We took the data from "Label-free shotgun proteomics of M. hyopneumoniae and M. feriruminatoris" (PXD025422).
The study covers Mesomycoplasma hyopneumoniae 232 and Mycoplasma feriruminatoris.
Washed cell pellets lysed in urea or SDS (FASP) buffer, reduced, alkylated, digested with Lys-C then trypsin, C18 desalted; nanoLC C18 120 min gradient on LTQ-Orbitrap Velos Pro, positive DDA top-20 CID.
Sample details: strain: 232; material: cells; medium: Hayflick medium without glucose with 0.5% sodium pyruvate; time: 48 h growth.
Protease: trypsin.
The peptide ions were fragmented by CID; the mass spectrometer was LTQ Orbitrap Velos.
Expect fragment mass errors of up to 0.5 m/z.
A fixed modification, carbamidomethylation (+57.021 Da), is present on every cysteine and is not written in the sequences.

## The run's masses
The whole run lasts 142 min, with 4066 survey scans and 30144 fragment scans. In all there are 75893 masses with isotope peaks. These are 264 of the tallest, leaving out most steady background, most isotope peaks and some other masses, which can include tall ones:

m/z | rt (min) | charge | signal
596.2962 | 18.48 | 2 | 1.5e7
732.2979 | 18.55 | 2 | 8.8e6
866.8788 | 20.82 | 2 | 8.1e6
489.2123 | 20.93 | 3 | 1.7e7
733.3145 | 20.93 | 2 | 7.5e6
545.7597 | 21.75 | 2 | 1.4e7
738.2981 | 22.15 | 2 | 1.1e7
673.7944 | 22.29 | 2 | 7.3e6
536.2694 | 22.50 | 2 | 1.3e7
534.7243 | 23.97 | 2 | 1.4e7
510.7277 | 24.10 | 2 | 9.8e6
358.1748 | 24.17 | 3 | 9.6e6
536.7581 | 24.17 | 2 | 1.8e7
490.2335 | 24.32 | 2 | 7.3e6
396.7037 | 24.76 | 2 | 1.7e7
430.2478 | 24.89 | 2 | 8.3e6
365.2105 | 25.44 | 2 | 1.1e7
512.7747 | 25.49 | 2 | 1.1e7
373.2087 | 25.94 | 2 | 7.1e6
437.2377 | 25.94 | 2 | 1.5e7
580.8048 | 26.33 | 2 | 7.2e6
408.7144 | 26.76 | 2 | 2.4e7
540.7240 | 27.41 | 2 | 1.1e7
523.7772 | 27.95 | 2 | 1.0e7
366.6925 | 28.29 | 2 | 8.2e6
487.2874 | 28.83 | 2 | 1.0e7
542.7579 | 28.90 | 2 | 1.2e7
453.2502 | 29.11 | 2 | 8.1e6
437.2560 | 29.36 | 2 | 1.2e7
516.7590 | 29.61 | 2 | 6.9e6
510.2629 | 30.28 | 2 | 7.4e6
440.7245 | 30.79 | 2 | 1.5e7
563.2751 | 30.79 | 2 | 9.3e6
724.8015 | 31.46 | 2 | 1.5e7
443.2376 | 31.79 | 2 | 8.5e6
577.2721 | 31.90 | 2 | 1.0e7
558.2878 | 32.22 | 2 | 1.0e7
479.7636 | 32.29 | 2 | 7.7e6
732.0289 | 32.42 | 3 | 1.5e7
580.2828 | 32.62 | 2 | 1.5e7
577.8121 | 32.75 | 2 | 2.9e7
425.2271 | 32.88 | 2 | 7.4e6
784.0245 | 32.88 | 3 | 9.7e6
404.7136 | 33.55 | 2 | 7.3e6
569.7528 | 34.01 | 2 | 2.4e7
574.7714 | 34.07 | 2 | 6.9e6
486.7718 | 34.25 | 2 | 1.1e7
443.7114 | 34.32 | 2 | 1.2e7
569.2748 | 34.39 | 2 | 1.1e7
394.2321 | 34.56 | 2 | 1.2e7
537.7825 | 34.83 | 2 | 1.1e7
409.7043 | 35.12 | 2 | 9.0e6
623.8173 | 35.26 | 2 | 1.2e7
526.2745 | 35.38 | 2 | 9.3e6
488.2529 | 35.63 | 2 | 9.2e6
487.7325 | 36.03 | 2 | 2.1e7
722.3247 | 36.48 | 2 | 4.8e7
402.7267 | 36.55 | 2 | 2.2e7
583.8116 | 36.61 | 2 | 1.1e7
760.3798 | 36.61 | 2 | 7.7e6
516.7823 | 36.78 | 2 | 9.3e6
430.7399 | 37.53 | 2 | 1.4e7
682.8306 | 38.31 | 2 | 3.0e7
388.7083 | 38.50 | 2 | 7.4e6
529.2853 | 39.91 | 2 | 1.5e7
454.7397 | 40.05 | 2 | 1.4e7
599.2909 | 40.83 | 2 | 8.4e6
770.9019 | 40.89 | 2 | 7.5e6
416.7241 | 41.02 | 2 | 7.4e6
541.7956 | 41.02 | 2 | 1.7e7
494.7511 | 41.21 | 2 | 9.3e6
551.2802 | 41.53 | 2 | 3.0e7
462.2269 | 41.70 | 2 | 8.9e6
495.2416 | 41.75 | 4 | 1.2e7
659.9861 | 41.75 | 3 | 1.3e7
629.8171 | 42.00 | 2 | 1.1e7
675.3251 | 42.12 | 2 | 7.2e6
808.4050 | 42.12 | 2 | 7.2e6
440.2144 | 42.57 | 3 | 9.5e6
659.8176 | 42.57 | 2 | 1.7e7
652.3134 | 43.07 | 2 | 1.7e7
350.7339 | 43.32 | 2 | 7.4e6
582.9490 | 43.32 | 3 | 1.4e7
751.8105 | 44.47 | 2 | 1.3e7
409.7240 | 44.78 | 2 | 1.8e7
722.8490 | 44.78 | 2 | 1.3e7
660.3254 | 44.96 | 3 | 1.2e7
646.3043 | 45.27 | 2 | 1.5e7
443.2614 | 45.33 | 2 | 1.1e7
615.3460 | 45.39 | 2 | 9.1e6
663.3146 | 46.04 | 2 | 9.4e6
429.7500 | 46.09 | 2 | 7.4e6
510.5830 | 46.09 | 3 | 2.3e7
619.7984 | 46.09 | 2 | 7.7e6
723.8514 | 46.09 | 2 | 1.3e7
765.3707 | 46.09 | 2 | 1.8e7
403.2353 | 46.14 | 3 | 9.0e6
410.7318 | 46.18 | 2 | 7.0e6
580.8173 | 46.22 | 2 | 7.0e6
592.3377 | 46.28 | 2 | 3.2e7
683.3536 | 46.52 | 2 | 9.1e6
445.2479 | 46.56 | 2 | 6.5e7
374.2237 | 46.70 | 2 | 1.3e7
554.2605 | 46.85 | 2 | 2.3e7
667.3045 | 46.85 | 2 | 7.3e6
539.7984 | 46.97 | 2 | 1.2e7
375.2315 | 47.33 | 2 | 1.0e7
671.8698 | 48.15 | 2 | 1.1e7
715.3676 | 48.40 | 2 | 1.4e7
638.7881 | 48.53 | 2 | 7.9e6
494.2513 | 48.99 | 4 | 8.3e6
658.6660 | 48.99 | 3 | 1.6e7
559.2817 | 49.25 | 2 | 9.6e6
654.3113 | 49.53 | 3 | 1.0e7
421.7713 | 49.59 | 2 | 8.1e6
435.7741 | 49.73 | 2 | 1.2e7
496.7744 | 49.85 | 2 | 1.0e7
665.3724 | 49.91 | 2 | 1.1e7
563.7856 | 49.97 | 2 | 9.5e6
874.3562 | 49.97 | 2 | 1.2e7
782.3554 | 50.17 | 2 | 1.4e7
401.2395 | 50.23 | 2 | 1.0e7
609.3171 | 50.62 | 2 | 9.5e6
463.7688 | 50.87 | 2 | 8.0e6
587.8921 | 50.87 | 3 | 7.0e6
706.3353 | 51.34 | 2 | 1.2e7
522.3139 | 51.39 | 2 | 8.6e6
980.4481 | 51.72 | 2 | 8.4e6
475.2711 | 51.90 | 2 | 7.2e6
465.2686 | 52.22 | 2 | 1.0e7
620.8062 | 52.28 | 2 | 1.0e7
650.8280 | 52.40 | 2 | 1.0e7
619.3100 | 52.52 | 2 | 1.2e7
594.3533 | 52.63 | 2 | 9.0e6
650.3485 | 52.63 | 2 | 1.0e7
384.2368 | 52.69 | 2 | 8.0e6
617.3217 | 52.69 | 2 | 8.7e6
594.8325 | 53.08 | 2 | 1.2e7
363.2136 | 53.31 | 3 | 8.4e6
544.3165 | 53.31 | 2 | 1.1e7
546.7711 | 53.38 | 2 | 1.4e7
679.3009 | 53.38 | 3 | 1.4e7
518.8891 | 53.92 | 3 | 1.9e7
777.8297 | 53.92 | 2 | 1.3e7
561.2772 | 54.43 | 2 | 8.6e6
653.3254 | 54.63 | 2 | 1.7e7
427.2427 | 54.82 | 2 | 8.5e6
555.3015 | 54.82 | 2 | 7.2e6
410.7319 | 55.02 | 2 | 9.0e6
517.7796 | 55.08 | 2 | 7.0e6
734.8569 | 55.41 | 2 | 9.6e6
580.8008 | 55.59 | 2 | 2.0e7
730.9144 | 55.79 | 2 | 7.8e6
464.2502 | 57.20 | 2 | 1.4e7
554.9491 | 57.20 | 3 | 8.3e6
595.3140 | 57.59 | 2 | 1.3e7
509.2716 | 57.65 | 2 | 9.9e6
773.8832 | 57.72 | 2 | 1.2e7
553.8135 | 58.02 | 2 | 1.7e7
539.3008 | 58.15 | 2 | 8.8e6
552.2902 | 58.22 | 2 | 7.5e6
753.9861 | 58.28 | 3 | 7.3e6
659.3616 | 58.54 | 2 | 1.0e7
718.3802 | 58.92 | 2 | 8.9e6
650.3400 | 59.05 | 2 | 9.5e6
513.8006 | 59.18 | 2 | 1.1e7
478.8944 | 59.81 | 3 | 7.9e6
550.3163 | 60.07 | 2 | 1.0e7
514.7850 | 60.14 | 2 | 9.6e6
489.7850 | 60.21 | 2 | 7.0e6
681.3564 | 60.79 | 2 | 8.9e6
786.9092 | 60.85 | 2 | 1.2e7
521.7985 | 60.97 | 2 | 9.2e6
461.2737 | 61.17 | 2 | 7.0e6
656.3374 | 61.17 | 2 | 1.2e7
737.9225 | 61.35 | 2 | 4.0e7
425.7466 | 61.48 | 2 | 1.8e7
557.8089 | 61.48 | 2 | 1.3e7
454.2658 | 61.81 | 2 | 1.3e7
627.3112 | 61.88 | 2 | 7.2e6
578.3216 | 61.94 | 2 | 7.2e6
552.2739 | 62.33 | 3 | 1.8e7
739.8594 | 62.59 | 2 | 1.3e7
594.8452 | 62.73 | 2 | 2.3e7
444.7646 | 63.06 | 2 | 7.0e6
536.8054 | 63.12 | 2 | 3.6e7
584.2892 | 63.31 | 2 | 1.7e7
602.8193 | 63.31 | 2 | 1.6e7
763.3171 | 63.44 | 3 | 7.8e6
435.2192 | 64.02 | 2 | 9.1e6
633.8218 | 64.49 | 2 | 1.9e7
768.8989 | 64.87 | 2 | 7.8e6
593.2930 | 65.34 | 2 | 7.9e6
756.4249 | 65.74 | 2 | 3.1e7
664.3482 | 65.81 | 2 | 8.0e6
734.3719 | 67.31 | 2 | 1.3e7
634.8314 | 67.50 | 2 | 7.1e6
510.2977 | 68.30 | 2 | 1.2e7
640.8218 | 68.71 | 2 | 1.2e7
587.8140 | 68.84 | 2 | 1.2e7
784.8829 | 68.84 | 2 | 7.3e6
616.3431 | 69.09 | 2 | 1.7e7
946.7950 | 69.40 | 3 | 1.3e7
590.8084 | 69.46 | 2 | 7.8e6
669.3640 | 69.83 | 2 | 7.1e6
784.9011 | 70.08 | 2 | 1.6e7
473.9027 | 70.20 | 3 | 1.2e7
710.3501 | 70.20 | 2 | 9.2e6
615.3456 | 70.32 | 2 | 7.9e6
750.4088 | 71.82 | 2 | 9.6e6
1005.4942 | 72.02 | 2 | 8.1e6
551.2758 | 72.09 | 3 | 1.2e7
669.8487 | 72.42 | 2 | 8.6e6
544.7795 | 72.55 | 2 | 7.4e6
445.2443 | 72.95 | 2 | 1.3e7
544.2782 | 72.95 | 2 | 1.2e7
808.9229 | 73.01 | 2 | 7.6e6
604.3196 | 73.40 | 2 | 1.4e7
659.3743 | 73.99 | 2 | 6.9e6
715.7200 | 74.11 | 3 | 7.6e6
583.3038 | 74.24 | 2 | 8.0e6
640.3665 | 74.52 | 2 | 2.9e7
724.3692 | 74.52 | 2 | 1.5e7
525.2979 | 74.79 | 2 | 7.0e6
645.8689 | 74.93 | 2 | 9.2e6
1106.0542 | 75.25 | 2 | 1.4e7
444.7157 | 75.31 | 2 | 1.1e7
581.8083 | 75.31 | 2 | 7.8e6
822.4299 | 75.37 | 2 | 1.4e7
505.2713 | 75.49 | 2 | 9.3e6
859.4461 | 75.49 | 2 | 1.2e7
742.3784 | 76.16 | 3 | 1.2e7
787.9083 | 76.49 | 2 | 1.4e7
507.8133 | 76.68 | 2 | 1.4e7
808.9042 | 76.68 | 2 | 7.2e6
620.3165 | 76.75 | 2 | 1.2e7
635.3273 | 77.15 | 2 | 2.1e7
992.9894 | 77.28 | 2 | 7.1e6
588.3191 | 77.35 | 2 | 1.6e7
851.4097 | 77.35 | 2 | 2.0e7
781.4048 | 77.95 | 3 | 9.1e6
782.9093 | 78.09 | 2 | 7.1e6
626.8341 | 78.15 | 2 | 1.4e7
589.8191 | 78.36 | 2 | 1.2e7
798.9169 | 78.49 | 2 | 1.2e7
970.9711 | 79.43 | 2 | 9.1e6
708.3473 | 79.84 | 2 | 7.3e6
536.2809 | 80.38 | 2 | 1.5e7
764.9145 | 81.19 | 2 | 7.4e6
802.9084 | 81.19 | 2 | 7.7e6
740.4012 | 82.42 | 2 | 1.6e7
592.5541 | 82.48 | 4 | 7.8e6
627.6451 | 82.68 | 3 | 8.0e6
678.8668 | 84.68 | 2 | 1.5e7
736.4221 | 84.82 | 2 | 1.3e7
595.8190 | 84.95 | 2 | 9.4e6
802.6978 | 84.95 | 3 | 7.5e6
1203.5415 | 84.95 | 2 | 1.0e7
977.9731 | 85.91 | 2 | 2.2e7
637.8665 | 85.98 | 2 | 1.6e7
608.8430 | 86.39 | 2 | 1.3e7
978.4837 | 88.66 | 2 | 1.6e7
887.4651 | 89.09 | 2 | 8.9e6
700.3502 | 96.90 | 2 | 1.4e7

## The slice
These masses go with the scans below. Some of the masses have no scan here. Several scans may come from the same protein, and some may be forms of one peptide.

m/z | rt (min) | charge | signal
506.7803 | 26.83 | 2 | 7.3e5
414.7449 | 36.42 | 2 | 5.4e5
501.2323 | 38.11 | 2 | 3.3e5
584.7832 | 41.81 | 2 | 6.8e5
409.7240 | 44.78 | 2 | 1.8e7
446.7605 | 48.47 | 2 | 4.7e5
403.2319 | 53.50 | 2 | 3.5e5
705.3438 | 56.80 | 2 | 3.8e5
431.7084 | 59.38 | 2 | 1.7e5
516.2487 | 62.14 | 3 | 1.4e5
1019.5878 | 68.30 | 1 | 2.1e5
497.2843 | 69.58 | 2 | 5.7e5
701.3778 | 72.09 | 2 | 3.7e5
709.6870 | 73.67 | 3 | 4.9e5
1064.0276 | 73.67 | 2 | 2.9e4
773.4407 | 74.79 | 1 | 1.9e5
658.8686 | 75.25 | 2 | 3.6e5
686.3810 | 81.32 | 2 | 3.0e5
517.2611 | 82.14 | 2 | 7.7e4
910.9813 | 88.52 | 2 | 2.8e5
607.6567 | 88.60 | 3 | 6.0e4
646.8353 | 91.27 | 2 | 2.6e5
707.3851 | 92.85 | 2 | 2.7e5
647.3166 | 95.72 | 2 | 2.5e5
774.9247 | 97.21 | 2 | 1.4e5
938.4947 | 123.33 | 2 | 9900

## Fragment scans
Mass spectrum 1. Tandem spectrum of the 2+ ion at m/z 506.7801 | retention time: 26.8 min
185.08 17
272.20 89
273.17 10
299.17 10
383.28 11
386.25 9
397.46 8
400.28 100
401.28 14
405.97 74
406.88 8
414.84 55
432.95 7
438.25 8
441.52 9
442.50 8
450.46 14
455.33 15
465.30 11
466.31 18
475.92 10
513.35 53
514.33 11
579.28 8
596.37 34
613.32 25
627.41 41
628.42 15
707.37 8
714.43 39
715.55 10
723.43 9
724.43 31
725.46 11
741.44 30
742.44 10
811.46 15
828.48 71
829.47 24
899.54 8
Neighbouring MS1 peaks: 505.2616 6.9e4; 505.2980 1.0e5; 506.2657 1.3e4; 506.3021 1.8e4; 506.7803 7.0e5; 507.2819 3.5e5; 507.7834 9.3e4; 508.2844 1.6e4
Possible sequences:
- LANSNIQPR (99%)
Annotated peaks: y2 (272.20); y3 (400.28); y4 (513.35); y5 (627.41); y6 (714.43); y7 (828.48); y7 2+ (414.84); y8 (899.54); y8 2+ (450.46); b2 (185.08); b3 (299.17); b4 (386.25); b6 (613.32); b7 (741.44); y3-NH3 (383.28); y7-NH3 (811.46); b6-NH3 (596.37); b7-H2O (723.43); b7-NH3 (724.43); y3 M+1 (401.28); y4 M+1 (514.33); y5 M+1 (628.42); y6 M+1 (715.55); b7-NH3 M+1 (725.46); b7 M+1 (742.44); y7 M+1 (829.47)

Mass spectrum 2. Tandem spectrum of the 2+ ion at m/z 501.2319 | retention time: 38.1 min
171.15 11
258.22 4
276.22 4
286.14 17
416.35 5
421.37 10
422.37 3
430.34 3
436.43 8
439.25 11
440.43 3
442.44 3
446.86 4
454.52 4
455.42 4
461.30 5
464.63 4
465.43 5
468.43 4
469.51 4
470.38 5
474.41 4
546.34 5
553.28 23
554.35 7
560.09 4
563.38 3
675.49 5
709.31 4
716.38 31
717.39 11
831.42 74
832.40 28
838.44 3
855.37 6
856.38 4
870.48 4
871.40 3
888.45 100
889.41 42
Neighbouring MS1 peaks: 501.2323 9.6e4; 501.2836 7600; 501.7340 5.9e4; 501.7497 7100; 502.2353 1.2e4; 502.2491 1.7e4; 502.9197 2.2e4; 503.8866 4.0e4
Possible sequences:
- LGDYNYEK (99%)
Annotated peaks: y2 (276.22); y3 (439.25); y4 (553.28); y5 (716.38); y6 (831.42); y6 2+ (416.35); y7 (888.45); b2 (171.15); b3 (286.14); b5 (563.38); b7 (855.37); y7-H2O (870.48); b5-NH3 (546.34); b6-NH3 (709.31); b7-NH3 (838.44); y3-H2O or a4 (421.37); y3 M+1 (440.43); y4 M+1 (554.35); y5 M+1 (717.39); y6 M+1 (832.40); b7 M+1 (856.38); y7 M+1 (889.41)

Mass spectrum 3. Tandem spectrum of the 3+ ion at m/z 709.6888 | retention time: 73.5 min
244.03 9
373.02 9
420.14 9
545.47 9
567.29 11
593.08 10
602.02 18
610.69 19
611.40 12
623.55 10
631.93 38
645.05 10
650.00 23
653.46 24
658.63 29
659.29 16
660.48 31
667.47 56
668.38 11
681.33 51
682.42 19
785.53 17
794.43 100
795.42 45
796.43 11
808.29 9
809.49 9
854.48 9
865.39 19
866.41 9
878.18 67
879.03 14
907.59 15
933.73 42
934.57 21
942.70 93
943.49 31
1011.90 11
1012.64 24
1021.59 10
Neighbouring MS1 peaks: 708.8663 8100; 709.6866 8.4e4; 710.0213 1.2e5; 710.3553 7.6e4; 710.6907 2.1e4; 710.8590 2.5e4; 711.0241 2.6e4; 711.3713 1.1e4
Possible sequences:
- NEEGQHLGPGSNILNFSVSK (99%)
Annotated peaks: y4 (420.14); y5 (567.29); y6 (681.33); y7 (794.43); y8 (907.59); y9 (1021.59); y12 2+ (631.93); y13 2+ (660.48); y15 2+ (785.53); y17 2+ (878.18); y18 2+ (942.70); b2 (244.03); b3 (373.02); b7 (808.29); b8 (865.39); b12 2+ (610.69); b13 2+ (667.47); b16 2+ (854.48); y6 M+1 (682.42); y7 M+1 (795.42); b8 M+1 (866.41)

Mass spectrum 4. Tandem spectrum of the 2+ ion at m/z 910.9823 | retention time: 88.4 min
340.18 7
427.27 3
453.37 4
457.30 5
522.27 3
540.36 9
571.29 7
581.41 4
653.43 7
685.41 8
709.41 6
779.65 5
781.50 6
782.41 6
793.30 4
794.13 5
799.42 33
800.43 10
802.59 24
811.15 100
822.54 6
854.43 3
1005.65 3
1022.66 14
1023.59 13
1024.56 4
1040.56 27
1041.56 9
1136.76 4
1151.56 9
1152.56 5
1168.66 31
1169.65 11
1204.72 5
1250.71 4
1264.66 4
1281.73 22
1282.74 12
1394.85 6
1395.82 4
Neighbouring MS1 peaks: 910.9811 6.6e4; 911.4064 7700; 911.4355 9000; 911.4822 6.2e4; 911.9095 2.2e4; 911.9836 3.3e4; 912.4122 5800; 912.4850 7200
Possible sequences:
- ISPEIIQQINNNFYK (99%)
Annotated peaks: y3 (457.30); y4 (571.29); y5 (685.41); y6 (799.42); y8 (1040.56); y9 (1168.66); y10 (1281.73); y11 (1394.85); y13 2+ (811.15); y14 2+ (854.43); b4 (427.27); b5 (540.36); b6 (653.43); b7 (781.50); b9 (1022.66); b10 (1136.76); b11 (1250.71); y6-NH3 (782.41); y9-NH3 (1151.56); y10-NH3 (1264.66); b5-H2O (522.27); b9-NH3 (1005.65); y6 M+1 (800.43); y8 M+1 (1041.56); y9-NH3 M+1 (1152.56); y9 M+1 (1169.65); y10 M+1 (1282.74); y11 M+1 (1395.82)

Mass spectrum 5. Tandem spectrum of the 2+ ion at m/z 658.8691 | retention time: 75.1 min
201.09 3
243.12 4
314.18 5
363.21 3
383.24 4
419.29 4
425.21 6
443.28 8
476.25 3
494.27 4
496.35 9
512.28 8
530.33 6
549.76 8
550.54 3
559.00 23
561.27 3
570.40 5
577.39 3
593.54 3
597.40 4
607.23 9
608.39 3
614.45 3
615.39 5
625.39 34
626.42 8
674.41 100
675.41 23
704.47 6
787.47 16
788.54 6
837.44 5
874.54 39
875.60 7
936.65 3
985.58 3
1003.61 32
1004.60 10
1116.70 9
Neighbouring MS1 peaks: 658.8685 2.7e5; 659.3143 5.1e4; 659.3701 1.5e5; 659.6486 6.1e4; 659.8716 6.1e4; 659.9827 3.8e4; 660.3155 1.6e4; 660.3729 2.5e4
Possible sequences:
- SLIESIPTIESK (99%)
Annotated peaks: y3 (363.21); y4 (476.25); y5 (577.39); y6 (674.41); y7 (787.47); y8 (874.54); y9 (1003.61); y10 (1116.70); y10 2+ (559.00); b2 (201.09); b3 (314.18); b4 (443.28); b5 (530.33); y9-H2O (985.58); b4-H2O (425.21); b5-H2O (512.28); b6-H2O (625.39); b9-H2O (936.65); y6 M+1 (675.41); y7 M+1 (788.54); y8 M+1 (875.60); y9 M+1 (1004.60)

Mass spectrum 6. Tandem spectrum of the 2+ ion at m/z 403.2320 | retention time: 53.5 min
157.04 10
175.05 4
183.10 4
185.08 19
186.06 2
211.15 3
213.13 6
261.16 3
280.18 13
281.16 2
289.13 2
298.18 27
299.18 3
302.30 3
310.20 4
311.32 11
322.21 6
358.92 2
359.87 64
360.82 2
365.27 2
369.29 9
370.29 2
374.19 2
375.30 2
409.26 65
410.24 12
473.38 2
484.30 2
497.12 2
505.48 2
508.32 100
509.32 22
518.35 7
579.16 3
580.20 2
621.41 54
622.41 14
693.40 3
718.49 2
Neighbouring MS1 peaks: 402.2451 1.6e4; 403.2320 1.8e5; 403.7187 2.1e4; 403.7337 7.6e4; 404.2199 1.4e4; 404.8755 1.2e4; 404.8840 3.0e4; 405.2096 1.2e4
Possible sequences:
- SPIVSFR (99%)
Annotated peaks: y1 (175.05); y2 (322.21); y3 (409.26); y4 (508.32); y5 (621.41); y5 2+ (311.32); y6 2+ (359.87); b2 (185.08); b3 (298.18); b5 (484.30); b3-H2O (280.18); a4 (369.29); a2 or y1-H2O (157.04); y3 M+1 (410.24); y4 M+1 (509.32); y5 M+1 (622.41)

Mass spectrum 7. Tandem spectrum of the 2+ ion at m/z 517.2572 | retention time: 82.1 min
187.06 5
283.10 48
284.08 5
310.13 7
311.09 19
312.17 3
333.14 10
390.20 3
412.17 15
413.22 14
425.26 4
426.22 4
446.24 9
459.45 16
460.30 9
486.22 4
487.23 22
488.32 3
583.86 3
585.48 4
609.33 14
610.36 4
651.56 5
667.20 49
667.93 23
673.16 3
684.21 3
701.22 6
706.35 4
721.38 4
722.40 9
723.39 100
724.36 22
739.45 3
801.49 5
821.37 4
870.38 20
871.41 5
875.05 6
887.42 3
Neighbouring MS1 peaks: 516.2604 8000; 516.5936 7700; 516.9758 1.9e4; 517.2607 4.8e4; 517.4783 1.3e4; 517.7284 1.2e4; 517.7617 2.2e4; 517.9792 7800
Possible sequences:
- YFNYLWK (90%)
Annotated peaks: y2 (333.14); y3 (446.24); y4 (609.33); y5 (723.39); y6 (870.38); b2 (311.09); b3 (425.26); b5 (701.22); b6 (887.42); y5-NH3 (706.35); b5-NH3 (684.21); a2 (283.10); y4 M+1 (610.36); y5 M+1 (724.36); y6 M+1 (871.41)

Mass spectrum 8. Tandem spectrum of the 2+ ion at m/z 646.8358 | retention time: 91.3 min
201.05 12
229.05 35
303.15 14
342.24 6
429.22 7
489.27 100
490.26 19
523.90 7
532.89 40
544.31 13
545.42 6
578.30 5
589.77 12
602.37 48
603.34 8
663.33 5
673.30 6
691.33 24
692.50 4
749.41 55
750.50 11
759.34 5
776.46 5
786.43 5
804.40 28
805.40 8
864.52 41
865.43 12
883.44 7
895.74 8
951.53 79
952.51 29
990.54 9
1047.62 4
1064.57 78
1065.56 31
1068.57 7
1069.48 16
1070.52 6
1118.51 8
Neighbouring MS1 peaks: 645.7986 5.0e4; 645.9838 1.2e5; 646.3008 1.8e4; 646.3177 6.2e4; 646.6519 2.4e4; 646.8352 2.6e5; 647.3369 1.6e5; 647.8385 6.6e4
Possible sequences:
- VEISDFIWQR (99%)
Annotated peaks: y2 (303.15); y3 (489.27); y4 (602.37); y5 (749.41); y6 (864.52); y7 (951.53); y8 (1064.57); y8 2+ (532.89); b2 (229.05); b3 (342.24); b4 (429.22); b5 (544.31); b6 (691.33); b7 (804.40); b8 (990.54); b9 (1118.51); y8-NH3 (1047.62); y8-H2O 2+ (523.90); b6-H2O (673.30); b7-H2O (786.43); a2 (201.05); a6 (663.33); a7 (776.46); y3 M+1 (490.26); b5 M+1 (545.42); y4 M+1 (603.34); b6 M+1 (692.50); y5 M+1 (750.50); b7 M+1 (805.40); y6 M+1 (865.43); y7 M+1 (952.51); y8 M+1 (1065.56)

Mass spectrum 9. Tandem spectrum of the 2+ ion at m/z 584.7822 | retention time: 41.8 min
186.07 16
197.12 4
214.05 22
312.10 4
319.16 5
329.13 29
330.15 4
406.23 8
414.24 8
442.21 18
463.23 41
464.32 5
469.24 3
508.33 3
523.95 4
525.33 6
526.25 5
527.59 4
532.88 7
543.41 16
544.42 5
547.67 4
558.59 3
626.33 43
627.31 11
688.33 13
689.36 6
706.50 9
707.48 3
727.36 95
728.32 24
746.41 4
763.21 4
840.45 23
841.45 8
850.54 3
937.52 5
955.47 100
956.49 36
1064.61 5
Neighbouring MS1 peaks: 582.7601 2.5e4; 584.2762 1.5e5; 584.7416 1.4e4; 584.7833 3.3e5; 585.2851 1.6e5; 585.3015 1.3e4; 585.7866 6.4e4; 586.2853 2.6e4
Possible sequences:
- NVDITYGSGSR (99%)
Annotated peaks: y3 (319.16); y4 (406.23); y5 (463.23); y6 (626.33); y7 (727.36); y8 (840.45); y9 (955.47); b2 (214.05); b3 (329.13); b4 (442.21); b5 (543.41); b6 (706.50); b8 (850.54); y9-H2O (937.52); y9-H2O 2+ (469.24); b2-NH3 (197.12); b3-NH3 (312.10); b5-H2O (525.33); b6-H2O (688.33); b7-NH3 (746.41); a2 (186.07); a4 (414.24); y5 M+1 (464.32); b5 M+1 (544.42); y6 M+1 (627.31); b6 M+1 (707.48); y7 M+1 (728.32); y8 M+1 (841.45); y9 M+1 (956.49)

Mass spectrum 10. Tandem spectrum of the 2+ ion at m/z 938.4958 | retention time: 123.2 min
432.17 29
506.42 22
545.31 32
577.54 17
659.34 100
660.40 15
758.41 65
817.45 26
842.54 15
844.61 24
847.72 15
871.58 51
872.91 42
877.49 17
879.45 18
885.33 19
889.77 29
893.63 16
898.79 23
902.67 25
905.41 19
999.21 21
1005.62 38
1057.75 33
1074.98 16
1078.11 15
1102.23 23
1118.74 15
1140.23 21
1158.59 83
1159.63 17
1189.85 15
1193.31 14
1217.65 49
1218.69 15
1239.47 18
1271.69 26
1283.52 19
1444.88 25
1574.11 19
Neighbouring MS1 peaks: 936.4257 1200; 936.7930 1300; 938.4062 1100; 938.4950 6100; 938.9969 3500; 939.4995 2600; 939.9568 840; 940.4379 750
Possible sequences:
- NIYDVITEGLVNLEQR (99%)
Annotated peaks: y3 (432.17); y4 (545.31); y5 (659.34); y6 (758.41); y7 (871.58); y9 (1057.75); y10 (1158.59); y11 (1271.69); b4 (506.42); b9 (1005.62); b10 (1118.74); b11 (1217.65); b13 (1444.88); y5 M+1 (660.40); y10 M+1 (1159.63); b11 M+1 (1218.69)

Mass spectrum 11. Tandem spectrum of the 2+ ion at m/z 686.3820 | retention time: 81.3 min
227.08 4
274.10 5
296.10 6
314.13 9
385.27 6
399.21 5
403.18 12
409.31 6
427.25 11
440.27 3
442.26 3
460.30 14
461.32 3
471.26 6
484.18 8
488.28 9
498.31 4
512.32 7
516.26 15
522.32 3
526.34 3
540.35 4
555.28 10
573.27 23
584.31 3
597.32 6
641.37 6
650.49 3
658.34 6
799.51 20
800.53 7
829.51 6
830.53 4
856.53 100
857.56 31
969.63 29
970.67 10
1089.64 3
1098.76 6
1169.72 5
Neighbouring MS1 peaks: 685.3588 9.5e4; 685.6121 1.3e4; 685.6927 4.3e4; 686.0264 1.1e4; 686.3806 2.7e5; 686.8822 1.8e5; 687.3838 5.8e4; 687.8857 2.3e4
Possible sequences:
- MAAEIGIPESIIK (95%)
Annotated peaks: y4 (460.30); y7 (799.51); y8 (856.53); y9 (969.63); y10 (1098.76); y11 (1169.72); b3 (274.10); b4 (403.18); b5 (516.26); b6 (573.27); y4-H2O (442.26); b4-H2O (385.27); b5-H2O (498.31); b6-H2O (555.28); a5 (488.28); a7 (658.34); y4 M+1 (461.32); y7 M+1 (800.53); y8 M+1 (857.56); y9 M+1 (970.67)

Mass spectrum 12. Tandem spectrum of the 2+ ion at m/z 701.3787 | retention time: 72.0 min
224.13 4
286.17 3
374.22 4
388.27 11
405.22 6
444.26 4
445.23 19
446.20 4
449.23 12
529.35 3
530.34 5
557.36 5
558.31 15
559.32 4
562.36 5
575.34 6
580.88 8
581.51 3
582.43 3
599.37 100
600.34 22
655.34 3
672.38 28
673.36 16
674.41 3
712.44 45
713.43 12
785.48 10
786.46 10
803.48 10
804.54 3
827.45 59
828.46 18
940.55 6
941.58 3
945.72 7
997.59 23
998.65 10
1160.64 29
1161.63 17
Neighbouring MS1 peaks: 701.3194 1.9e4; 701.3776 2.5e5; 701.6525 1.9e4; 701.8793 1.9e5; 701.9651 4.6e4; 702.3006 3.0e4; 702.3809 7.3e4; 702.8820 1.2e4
Possible sequences:
- QLYGLDLPQAQR (99%)
Annotated peaks: y3 (374.22); y5 (599.37); y6 (712.44); y7 (827.45); y8 (940.55); y9 (997.59); y10 (1160.64); y10 2+ (580.88); b3 (405.22); b5 (575.34); b7 (803.48); y2-NH3 (286.17); y5-NH3 (582.43); b2-H2O (224.13); b3-NH3 (388.27); b4-H2O (444.26); b4-NH3 (445.23); b5-H2O (557.36); b5-NH3 (558.31); b6-H2O (672.38); b7-H2O (785.48); b4-NH3 M+1 (446.20); b5-NH3 M+1 (559.32); y5 M+1 (600.34); y6 M+1 (713.43); b7 M+1 (804.54); y7 M+1 (828.46); y8 M+1 (941.58); y9 M+1 (998.65); y10 M+1 (1161.63)

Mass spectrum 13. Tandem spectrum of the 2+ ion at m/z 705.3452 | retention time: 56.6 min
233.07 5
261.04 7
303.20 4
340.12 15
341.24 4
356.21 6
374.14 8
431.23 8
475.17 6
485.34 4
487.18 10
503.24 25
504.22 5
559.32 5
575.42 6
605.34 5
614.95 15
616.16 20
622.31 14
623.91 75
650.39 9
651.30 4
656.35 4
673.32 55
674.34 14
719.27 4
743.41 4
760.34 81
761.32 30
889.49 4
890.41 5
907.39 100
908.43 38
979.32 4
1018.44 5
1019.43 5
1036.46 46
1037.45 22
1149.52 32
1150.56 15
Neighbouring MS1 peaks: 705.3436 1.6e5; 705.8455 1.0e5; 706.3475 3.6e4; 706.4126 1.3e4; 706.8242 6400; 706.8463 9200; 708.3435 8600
Possible sequences:
- YPLEFSGGQQQR (99%)
Annotated peaks: y2 (303.20); y3 (431.23); y4 (559.32); y5 (616.16); y6 (673.32); y7 (760.34); y8 (907.39); y9 (1036.46); y10 (1149.52); y10 2+ (575.42); y11 2+ (623.91); b2 (261.04); b3 (374.14); b4 (503.24); b5 (650.39); b9 (979.32); y6-NH3 (656.35); y7-NH3 (743.41); y8-H2O (889.49); y8-NH3 (890.41); y9-H2O (1018.44); y11-H2O 2+ (614.95); b3-H2O (356.21); b4-H2O (485.34); b6-H2O (719.27); a2 (233.07); a4 (475.17); a5 (622.31); b4 M+1 (504.22); b5 M+1 (651.30); y6 M+1 (674.34); y7 M+1 (761.32); y8 M+1 (908.43); y9 M+1 (1037.45); y10 M+1 (1150.56)

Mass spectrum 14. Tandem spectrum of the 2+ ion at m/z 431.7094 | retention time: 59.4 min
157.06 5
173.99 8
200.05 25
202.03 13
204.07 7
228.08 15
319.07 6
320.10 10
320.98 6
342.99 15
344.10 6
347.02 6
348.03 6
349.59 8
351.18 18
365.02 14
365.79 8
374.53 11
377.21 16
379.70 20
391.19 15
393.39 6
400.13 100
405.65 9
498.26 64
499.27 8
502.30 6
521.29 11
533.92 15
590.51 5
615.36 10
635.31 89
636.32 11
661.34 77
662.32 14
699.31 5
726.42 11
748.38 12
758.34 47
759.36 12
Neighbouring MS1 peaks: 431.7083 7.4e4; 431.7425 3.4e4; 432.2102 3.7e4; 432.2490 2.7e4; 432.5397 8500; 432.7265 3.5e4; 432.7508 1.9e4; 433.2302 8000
Possible sequences:
- NSYFFGK (99%)
Annotated peaks: y2 (204.07); y3 (351.18); y4 (498.26); y5 (661.34); y6 (748.38); b2 (202.03); b3 (365.02); b3-H2O (347.02); b3-NH3 (348.03); b6-NH3 (699.31); a2 (173.99); y4 M+1 (499.27); y5 M+1 (662.32)

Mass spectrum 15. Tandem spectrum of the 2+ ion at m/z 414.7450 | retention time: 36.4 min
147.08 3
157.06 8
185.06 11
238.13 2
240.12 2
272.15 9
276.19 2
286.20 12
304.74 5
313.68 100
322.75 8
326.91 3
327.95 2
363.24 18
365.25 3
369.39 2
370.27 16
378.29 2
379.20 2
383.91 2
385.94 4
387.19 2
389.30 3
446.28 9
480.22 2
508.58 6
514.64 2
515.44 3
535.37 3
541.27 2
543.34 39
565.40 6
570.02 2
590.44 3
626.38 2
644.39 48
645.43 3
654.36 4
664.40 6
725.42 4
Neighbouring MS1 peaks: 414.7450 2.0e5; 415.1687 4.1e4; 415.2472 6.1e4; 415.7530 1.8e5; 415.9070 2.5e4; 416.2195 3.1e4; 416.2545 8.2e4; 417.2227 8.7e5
Possible sequences:
- ALTPGIEK (99%)
Annotated peaks: y1 (147.08); y2 (276.19); y3 (389.30); y4 (446.28); y5 (543.34); y5 2+ (272.15); y6 (644.39); y6 2+ (322.75); b2 (185.06); b3 (286.20); y6-H2O (626.38); y6-H2O 2+ (313.68); y7-H2O 2+ (370.27); b4-H2O (365.25); b6-H2O (535.37); b7-H2O (664.40); a2 (157.06); a7 (654.36); y6 M+1 (645.43)

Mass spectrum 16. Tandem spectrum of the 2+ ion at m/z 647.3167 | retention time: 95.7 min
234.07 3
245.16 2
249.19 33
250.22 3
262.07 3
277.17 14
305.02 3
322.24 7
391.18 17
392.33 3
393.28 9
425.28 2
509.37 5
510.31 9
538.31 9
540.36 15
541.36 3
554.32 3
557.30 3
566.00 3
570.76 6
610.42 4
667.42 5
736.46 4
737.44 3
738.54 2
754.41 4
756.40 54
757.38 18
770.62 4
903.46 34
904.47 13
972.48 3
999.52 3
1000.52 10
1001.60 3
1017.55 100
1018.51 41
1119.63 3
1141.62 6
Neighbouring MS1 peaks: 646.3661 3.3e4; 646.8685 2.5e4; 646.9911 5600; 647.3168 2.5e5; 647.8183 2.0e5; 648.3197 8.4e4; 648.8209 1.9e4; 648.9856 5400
Possible sequences:
- YINFESFAFR (99%)
Annotated peaks: y2 (322.24); y3 (393.28); y4 (540.36); y6 (756.40); y7 (903.46); y8 (1017.55); y8 2+ (509.37); y9 2+ (566.00); b2 (277.17); b3 (391.18); b4 (538.31); b5 (667.42); b6 (754.41); b8 (972.48); b9 (1119.63); y5-NH3 (610.42); y8-H2O (999.52); y8-NH3 (1000.52); b6-H2O (736.46); a2 (249.19); a4 (510.31); b3 M+1 (392.33); y4 M+1 (541.36); y6 M+1 (757.38); y7 M+1 (904.47); y8-NH3 M+1 (1001.60); y8 M+1 (1018.51)

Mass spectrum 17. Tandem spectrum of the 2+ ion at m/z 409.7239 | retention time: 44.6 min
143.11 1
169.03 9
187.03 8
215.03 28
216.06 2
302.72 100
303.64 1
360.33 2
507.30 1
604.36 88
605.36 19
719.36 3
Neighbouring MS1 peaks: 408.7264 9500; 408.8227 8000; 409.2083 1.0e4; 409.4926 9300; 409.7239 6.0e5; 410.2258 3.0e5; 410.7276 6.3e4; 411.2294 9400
Possible sequences:
- VDPVNFK (75%)
Annotated peaks: y5 (604.36); y5 2+ (302.72); y6 (719.36); y6 2+ (360.33); b2 (215.03); a2 (187.03); y5 M+1 (605.36)

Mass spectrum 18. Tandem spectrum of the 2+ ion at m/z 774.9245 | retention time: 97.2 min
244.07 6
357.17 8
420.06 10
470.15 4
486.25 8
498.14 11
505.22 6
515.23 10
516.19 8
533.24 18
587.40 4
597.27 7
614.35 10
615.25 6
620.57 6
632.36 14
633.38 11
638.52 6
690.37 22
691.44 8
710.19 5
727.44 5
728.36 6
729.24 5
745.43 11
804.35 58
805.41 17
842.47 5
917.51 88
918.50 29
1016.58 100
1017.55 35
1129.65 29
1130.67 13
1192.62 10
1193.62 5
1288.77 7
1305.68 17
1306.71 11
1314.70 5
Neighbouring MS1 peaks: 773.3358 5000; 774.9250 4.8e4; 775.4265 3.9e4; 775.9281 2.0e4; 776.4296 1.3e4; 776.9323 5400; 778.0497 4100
Possible sequences:
- SFGQIVINGFELPK (99%)
Annotated peaks: y2 (244.07); y3 (357.17); y4 (486.25); y5 (633.38); y6 (690.37); y7 (804.35); y8 (917.51); y9 (1016.58); y10 (1129.65); y12 (1314.70); b4 (420.06); b5 (533.24); b6 (632.36); b7 (745.43); b11 (1192.62); b12 (1305.68); y11-H2O 2+ (620.57); b5-H2O (515.23); b6-H2O (614.35); b7-H2O (727.44); b7-NH3 (728.36); b8-NH3 (842.47); b12-NH3 (1288.77); a5 (505.22); y6 M+1 (691.44); y7 M+1 (805.41); y8 M+1 (918.50); y9 M+1 (1017.55); y10 M+1 (1130.67); b11 M+1 (1193.62); b12 M+1 (1306.71)

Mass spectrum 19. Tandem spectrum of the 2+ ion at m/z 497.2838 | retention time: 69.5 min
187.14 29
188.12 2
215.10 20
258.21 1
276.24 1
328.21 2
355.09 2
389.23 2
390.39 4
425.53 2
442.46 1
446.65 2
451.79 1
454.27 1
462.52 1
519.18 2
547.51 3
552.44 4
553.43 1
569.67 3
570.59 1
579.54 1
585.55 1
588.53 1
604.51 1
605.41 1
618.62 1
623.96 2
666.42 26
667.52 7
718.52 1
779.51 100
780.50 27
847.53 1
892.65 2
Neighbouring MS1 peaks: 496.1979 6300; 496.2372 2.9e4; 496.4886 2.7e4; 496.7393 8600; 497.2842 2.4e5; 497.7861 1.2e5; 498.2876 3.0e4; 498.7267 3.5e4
Possible sequences:
- TLINYLEK (99%)
Annotated peaks: y4 (552.44); y5 (666.42); y6 (779.51); y6 2+ (390.39); y7 2+ (446.65); b2 (215.10); b3 (328.21); a2 (187.14); y4 M+1 (553.43); y5 M+1 (667.52); y6 M+1 (780.50)

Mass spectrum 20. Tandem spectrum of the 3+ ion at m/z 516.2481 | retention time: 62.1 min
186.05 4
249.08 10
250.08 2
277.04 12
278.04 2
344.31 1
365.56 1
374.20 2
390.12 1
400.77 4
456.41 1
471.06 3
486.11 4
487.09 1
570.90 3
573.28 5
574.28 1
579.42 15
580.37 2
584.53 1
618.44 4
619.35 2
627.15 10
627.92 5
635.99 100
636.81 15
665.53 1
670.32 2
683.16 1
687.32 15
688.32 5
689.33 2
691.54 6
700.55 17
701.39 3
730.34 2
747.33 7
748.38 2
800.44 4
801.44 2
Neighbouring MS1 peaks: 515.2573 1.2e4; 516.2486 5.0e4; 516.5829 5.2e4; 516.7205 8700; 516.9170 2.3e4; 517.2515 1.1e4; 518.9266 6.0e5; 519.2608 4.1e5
Possible sequences:
- FELNNELNSMHAK (99%)
Annotated peaks: y5 (573.28); y6 (687.32); y7 (800.44); y7 2+ (400.77); y10 2+ (579.42); y11 2+ (635.99); y12 2+ (700.55); b2 (277.04); b5 (618.44); b6 (747.33); a2 (249.08); y11-H2O 2+ or y11-NH3 2+ (627.15); y5 M+1 (574.28); b5 M+1 (619.35); y6 M+1 (688.32); b6 M+1 (748.38); y7 M+1 (801.44)

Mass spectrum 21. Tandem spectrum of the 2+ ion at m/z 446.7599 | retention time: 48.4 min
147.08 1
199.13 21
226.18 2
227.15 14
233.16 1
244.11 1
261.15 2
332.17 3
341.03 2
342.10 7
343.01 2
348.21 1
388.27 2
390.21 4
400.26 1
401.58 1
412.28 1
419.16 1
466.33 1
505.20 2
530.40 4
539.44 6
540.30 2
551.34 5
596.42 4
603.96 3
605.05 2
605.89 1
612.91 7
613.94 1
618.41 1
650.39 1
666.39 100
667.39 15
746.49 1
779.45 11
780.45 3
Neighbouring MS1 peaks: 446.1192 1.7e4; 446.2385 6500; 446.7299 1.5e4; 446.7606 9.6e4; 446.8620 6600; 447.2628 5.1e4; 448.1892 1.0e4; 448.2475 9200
Possible sequences:
- IIDYIQK (99%)
Annotated peaks: y1 (147.08); y3 (388.27); y4 (551.34); y5 (666.39); y6 (779.45); y6 2+ (390.21); b2 (227.15); b3 (342.10); b5 (618.41); a2 (199.13); y5 M+1 (667.39); y6 M+1 (780.45)

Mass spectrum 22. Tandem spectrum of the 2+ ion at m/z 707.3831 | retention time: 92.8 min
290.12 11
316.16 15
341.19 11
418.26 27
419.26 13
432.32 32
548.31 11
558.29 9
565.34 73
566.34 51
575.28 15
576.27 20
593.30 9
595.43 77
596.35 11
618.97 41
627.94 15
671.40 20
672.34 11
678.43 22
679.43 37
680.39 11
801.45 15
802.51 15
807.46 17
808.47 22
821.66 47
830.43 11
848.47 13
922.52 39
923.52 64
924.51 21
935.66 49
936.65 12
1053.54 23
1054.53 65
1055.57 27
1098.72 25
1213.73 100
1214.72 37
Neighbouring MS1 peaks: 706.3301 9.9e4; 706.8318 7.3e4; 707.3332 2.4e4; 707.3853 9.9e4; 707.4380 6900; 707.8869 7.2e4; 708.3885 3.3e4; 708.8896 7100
Possible sequences:
- SIDYNLIYSVVK (99%)
Annotated peaks: y4 (432.32); y5 (595.43); y7 (821.66); y8 (935.66); y9 (1098.72); y10 (1213.73); b3 (316.16); b5 (593.30); b5-H2O (575.28); b5-NH3 (576.27); b7-H2O (801.45); b7-NH3 (802.51); a5 (565.34); a6 (678.43); y5 M+1 (596.35); y8 M+1 (936.65); y10 M+1 (1214.72)

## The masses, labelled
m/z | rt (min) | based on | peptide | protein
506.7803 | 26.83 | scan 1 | LANSNIQPR | nadE
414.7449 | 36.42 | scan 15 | ALTPGIEK | Oligopeptide transport ATP-binding protein OppF (A0A223MA36)
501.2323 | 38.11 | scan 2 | LGDYNYEK | Oligopeptide transport ATP-binding protein OppF (A0A223MA36)
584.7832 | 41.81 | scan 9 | NVDITYGSGSR | Oligopeptide transport ATP-binding protein OppF (A0A223MA36)
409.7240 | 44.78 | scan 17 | VDPVNFK (uncertain) | -
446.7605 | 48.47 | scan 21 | IIDYIQK | Oligopeptide transport ATP-binding protein OppF (A0A223MA36)
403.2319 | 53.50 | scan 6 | SPIVSFR | Oligopeptide transport ATP-binding protein OppF (A0A223MA36)
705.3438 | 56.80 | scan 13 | YPLEFSGGQQQR | Oligopeptide transport ATP-binding protein OppF (A0A223MA36)
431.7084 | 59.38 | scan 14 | NSYFFGK | Oligopeptide transport ATP-binding protein OppF (A0A223MA36)
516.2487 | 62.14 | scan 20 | FELNNELNSMHAK | oppB
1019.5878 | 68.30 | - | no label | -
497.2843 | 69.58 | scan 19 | TLINYLEK | Oligopeptide transport ATP-binding protein OppF (A0A223MA36)
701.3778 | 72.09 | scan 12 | QLYGLDLPQAQR | oppB
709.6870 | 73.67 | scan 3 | NEEGQHLGPGSNILNFSVSK | oppB
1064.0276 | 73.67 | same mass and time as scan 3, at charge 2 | NEEGQHLGPGSNILNFSVSK | oppB
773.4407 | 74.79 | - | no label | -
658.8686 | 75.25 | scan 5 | SLIESIPTIESK | Oligopeptide transport ATP-binding protein OppF (A0A223MA36)
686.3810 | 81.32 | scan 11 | MAAEIGIPESIIK | nadE
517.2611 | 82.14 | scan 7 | YFNYLWK | oppB
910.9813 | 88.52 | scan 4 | ISPEIIQQINNNFYK | Oligopeptide transport ATP-binding protein OppF (A0A223MA36)
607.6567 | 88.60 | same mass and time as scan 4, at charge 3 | ISPEIIQQINNNFYK | Oligopeptide transport ATP-binding protein OppF (A0A223MA36)
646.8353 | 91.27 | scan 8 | VEISDFIWQR | oppB
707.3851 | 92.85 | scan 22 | SIDYNLIYSVVK | oppB
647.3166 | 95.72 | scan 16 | YINFESFAFR | oppB
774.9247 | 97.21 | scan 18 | SFGQIVINGFELPK | Oligopeptide transport ATP-binding protein OppF (A0A223MA36)
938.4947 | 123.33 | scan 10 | NIYDVITEGLVNLEQR | Oligopeptide transport ATP-binding protein OppF (A0A223MA36)

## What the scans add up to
- Scans 1 and 11: 2 peptides of NH(3)-dependent NAD(+) synthetase (nadE, Q600I4, Mesomycoplasma hyopneumoniae). These scans cover residues 105-113 and 168-180 of its 246 residues.
- Scans 2, 4, 5, 6, 9, 10, 13, 14, 15, 18, 19 and 21: 12 peptides of Oligopeptide transport ATP-binding protein OppF (oppF_1, A0A223MA36, Mesomycoplasma hyopneumoniae). These scans cover residues 12-18, 26-33, 41-58, 100-113, 146-161, 191-205, 218-225, 233-239, 277-288, 379-390 and 435-442 of its 443 residues.
- Scans 3, 7, 8, 12, 16, 20 and 22: 7 peptides of Oligopeptide transport system permease protein (oppB, Q601N3, Mesomycoplasma hyopneumoniae). These scans cover residues 5-24, 29-40, 51-60, 110-128, 144-153 and 252-264 of its 366 residues.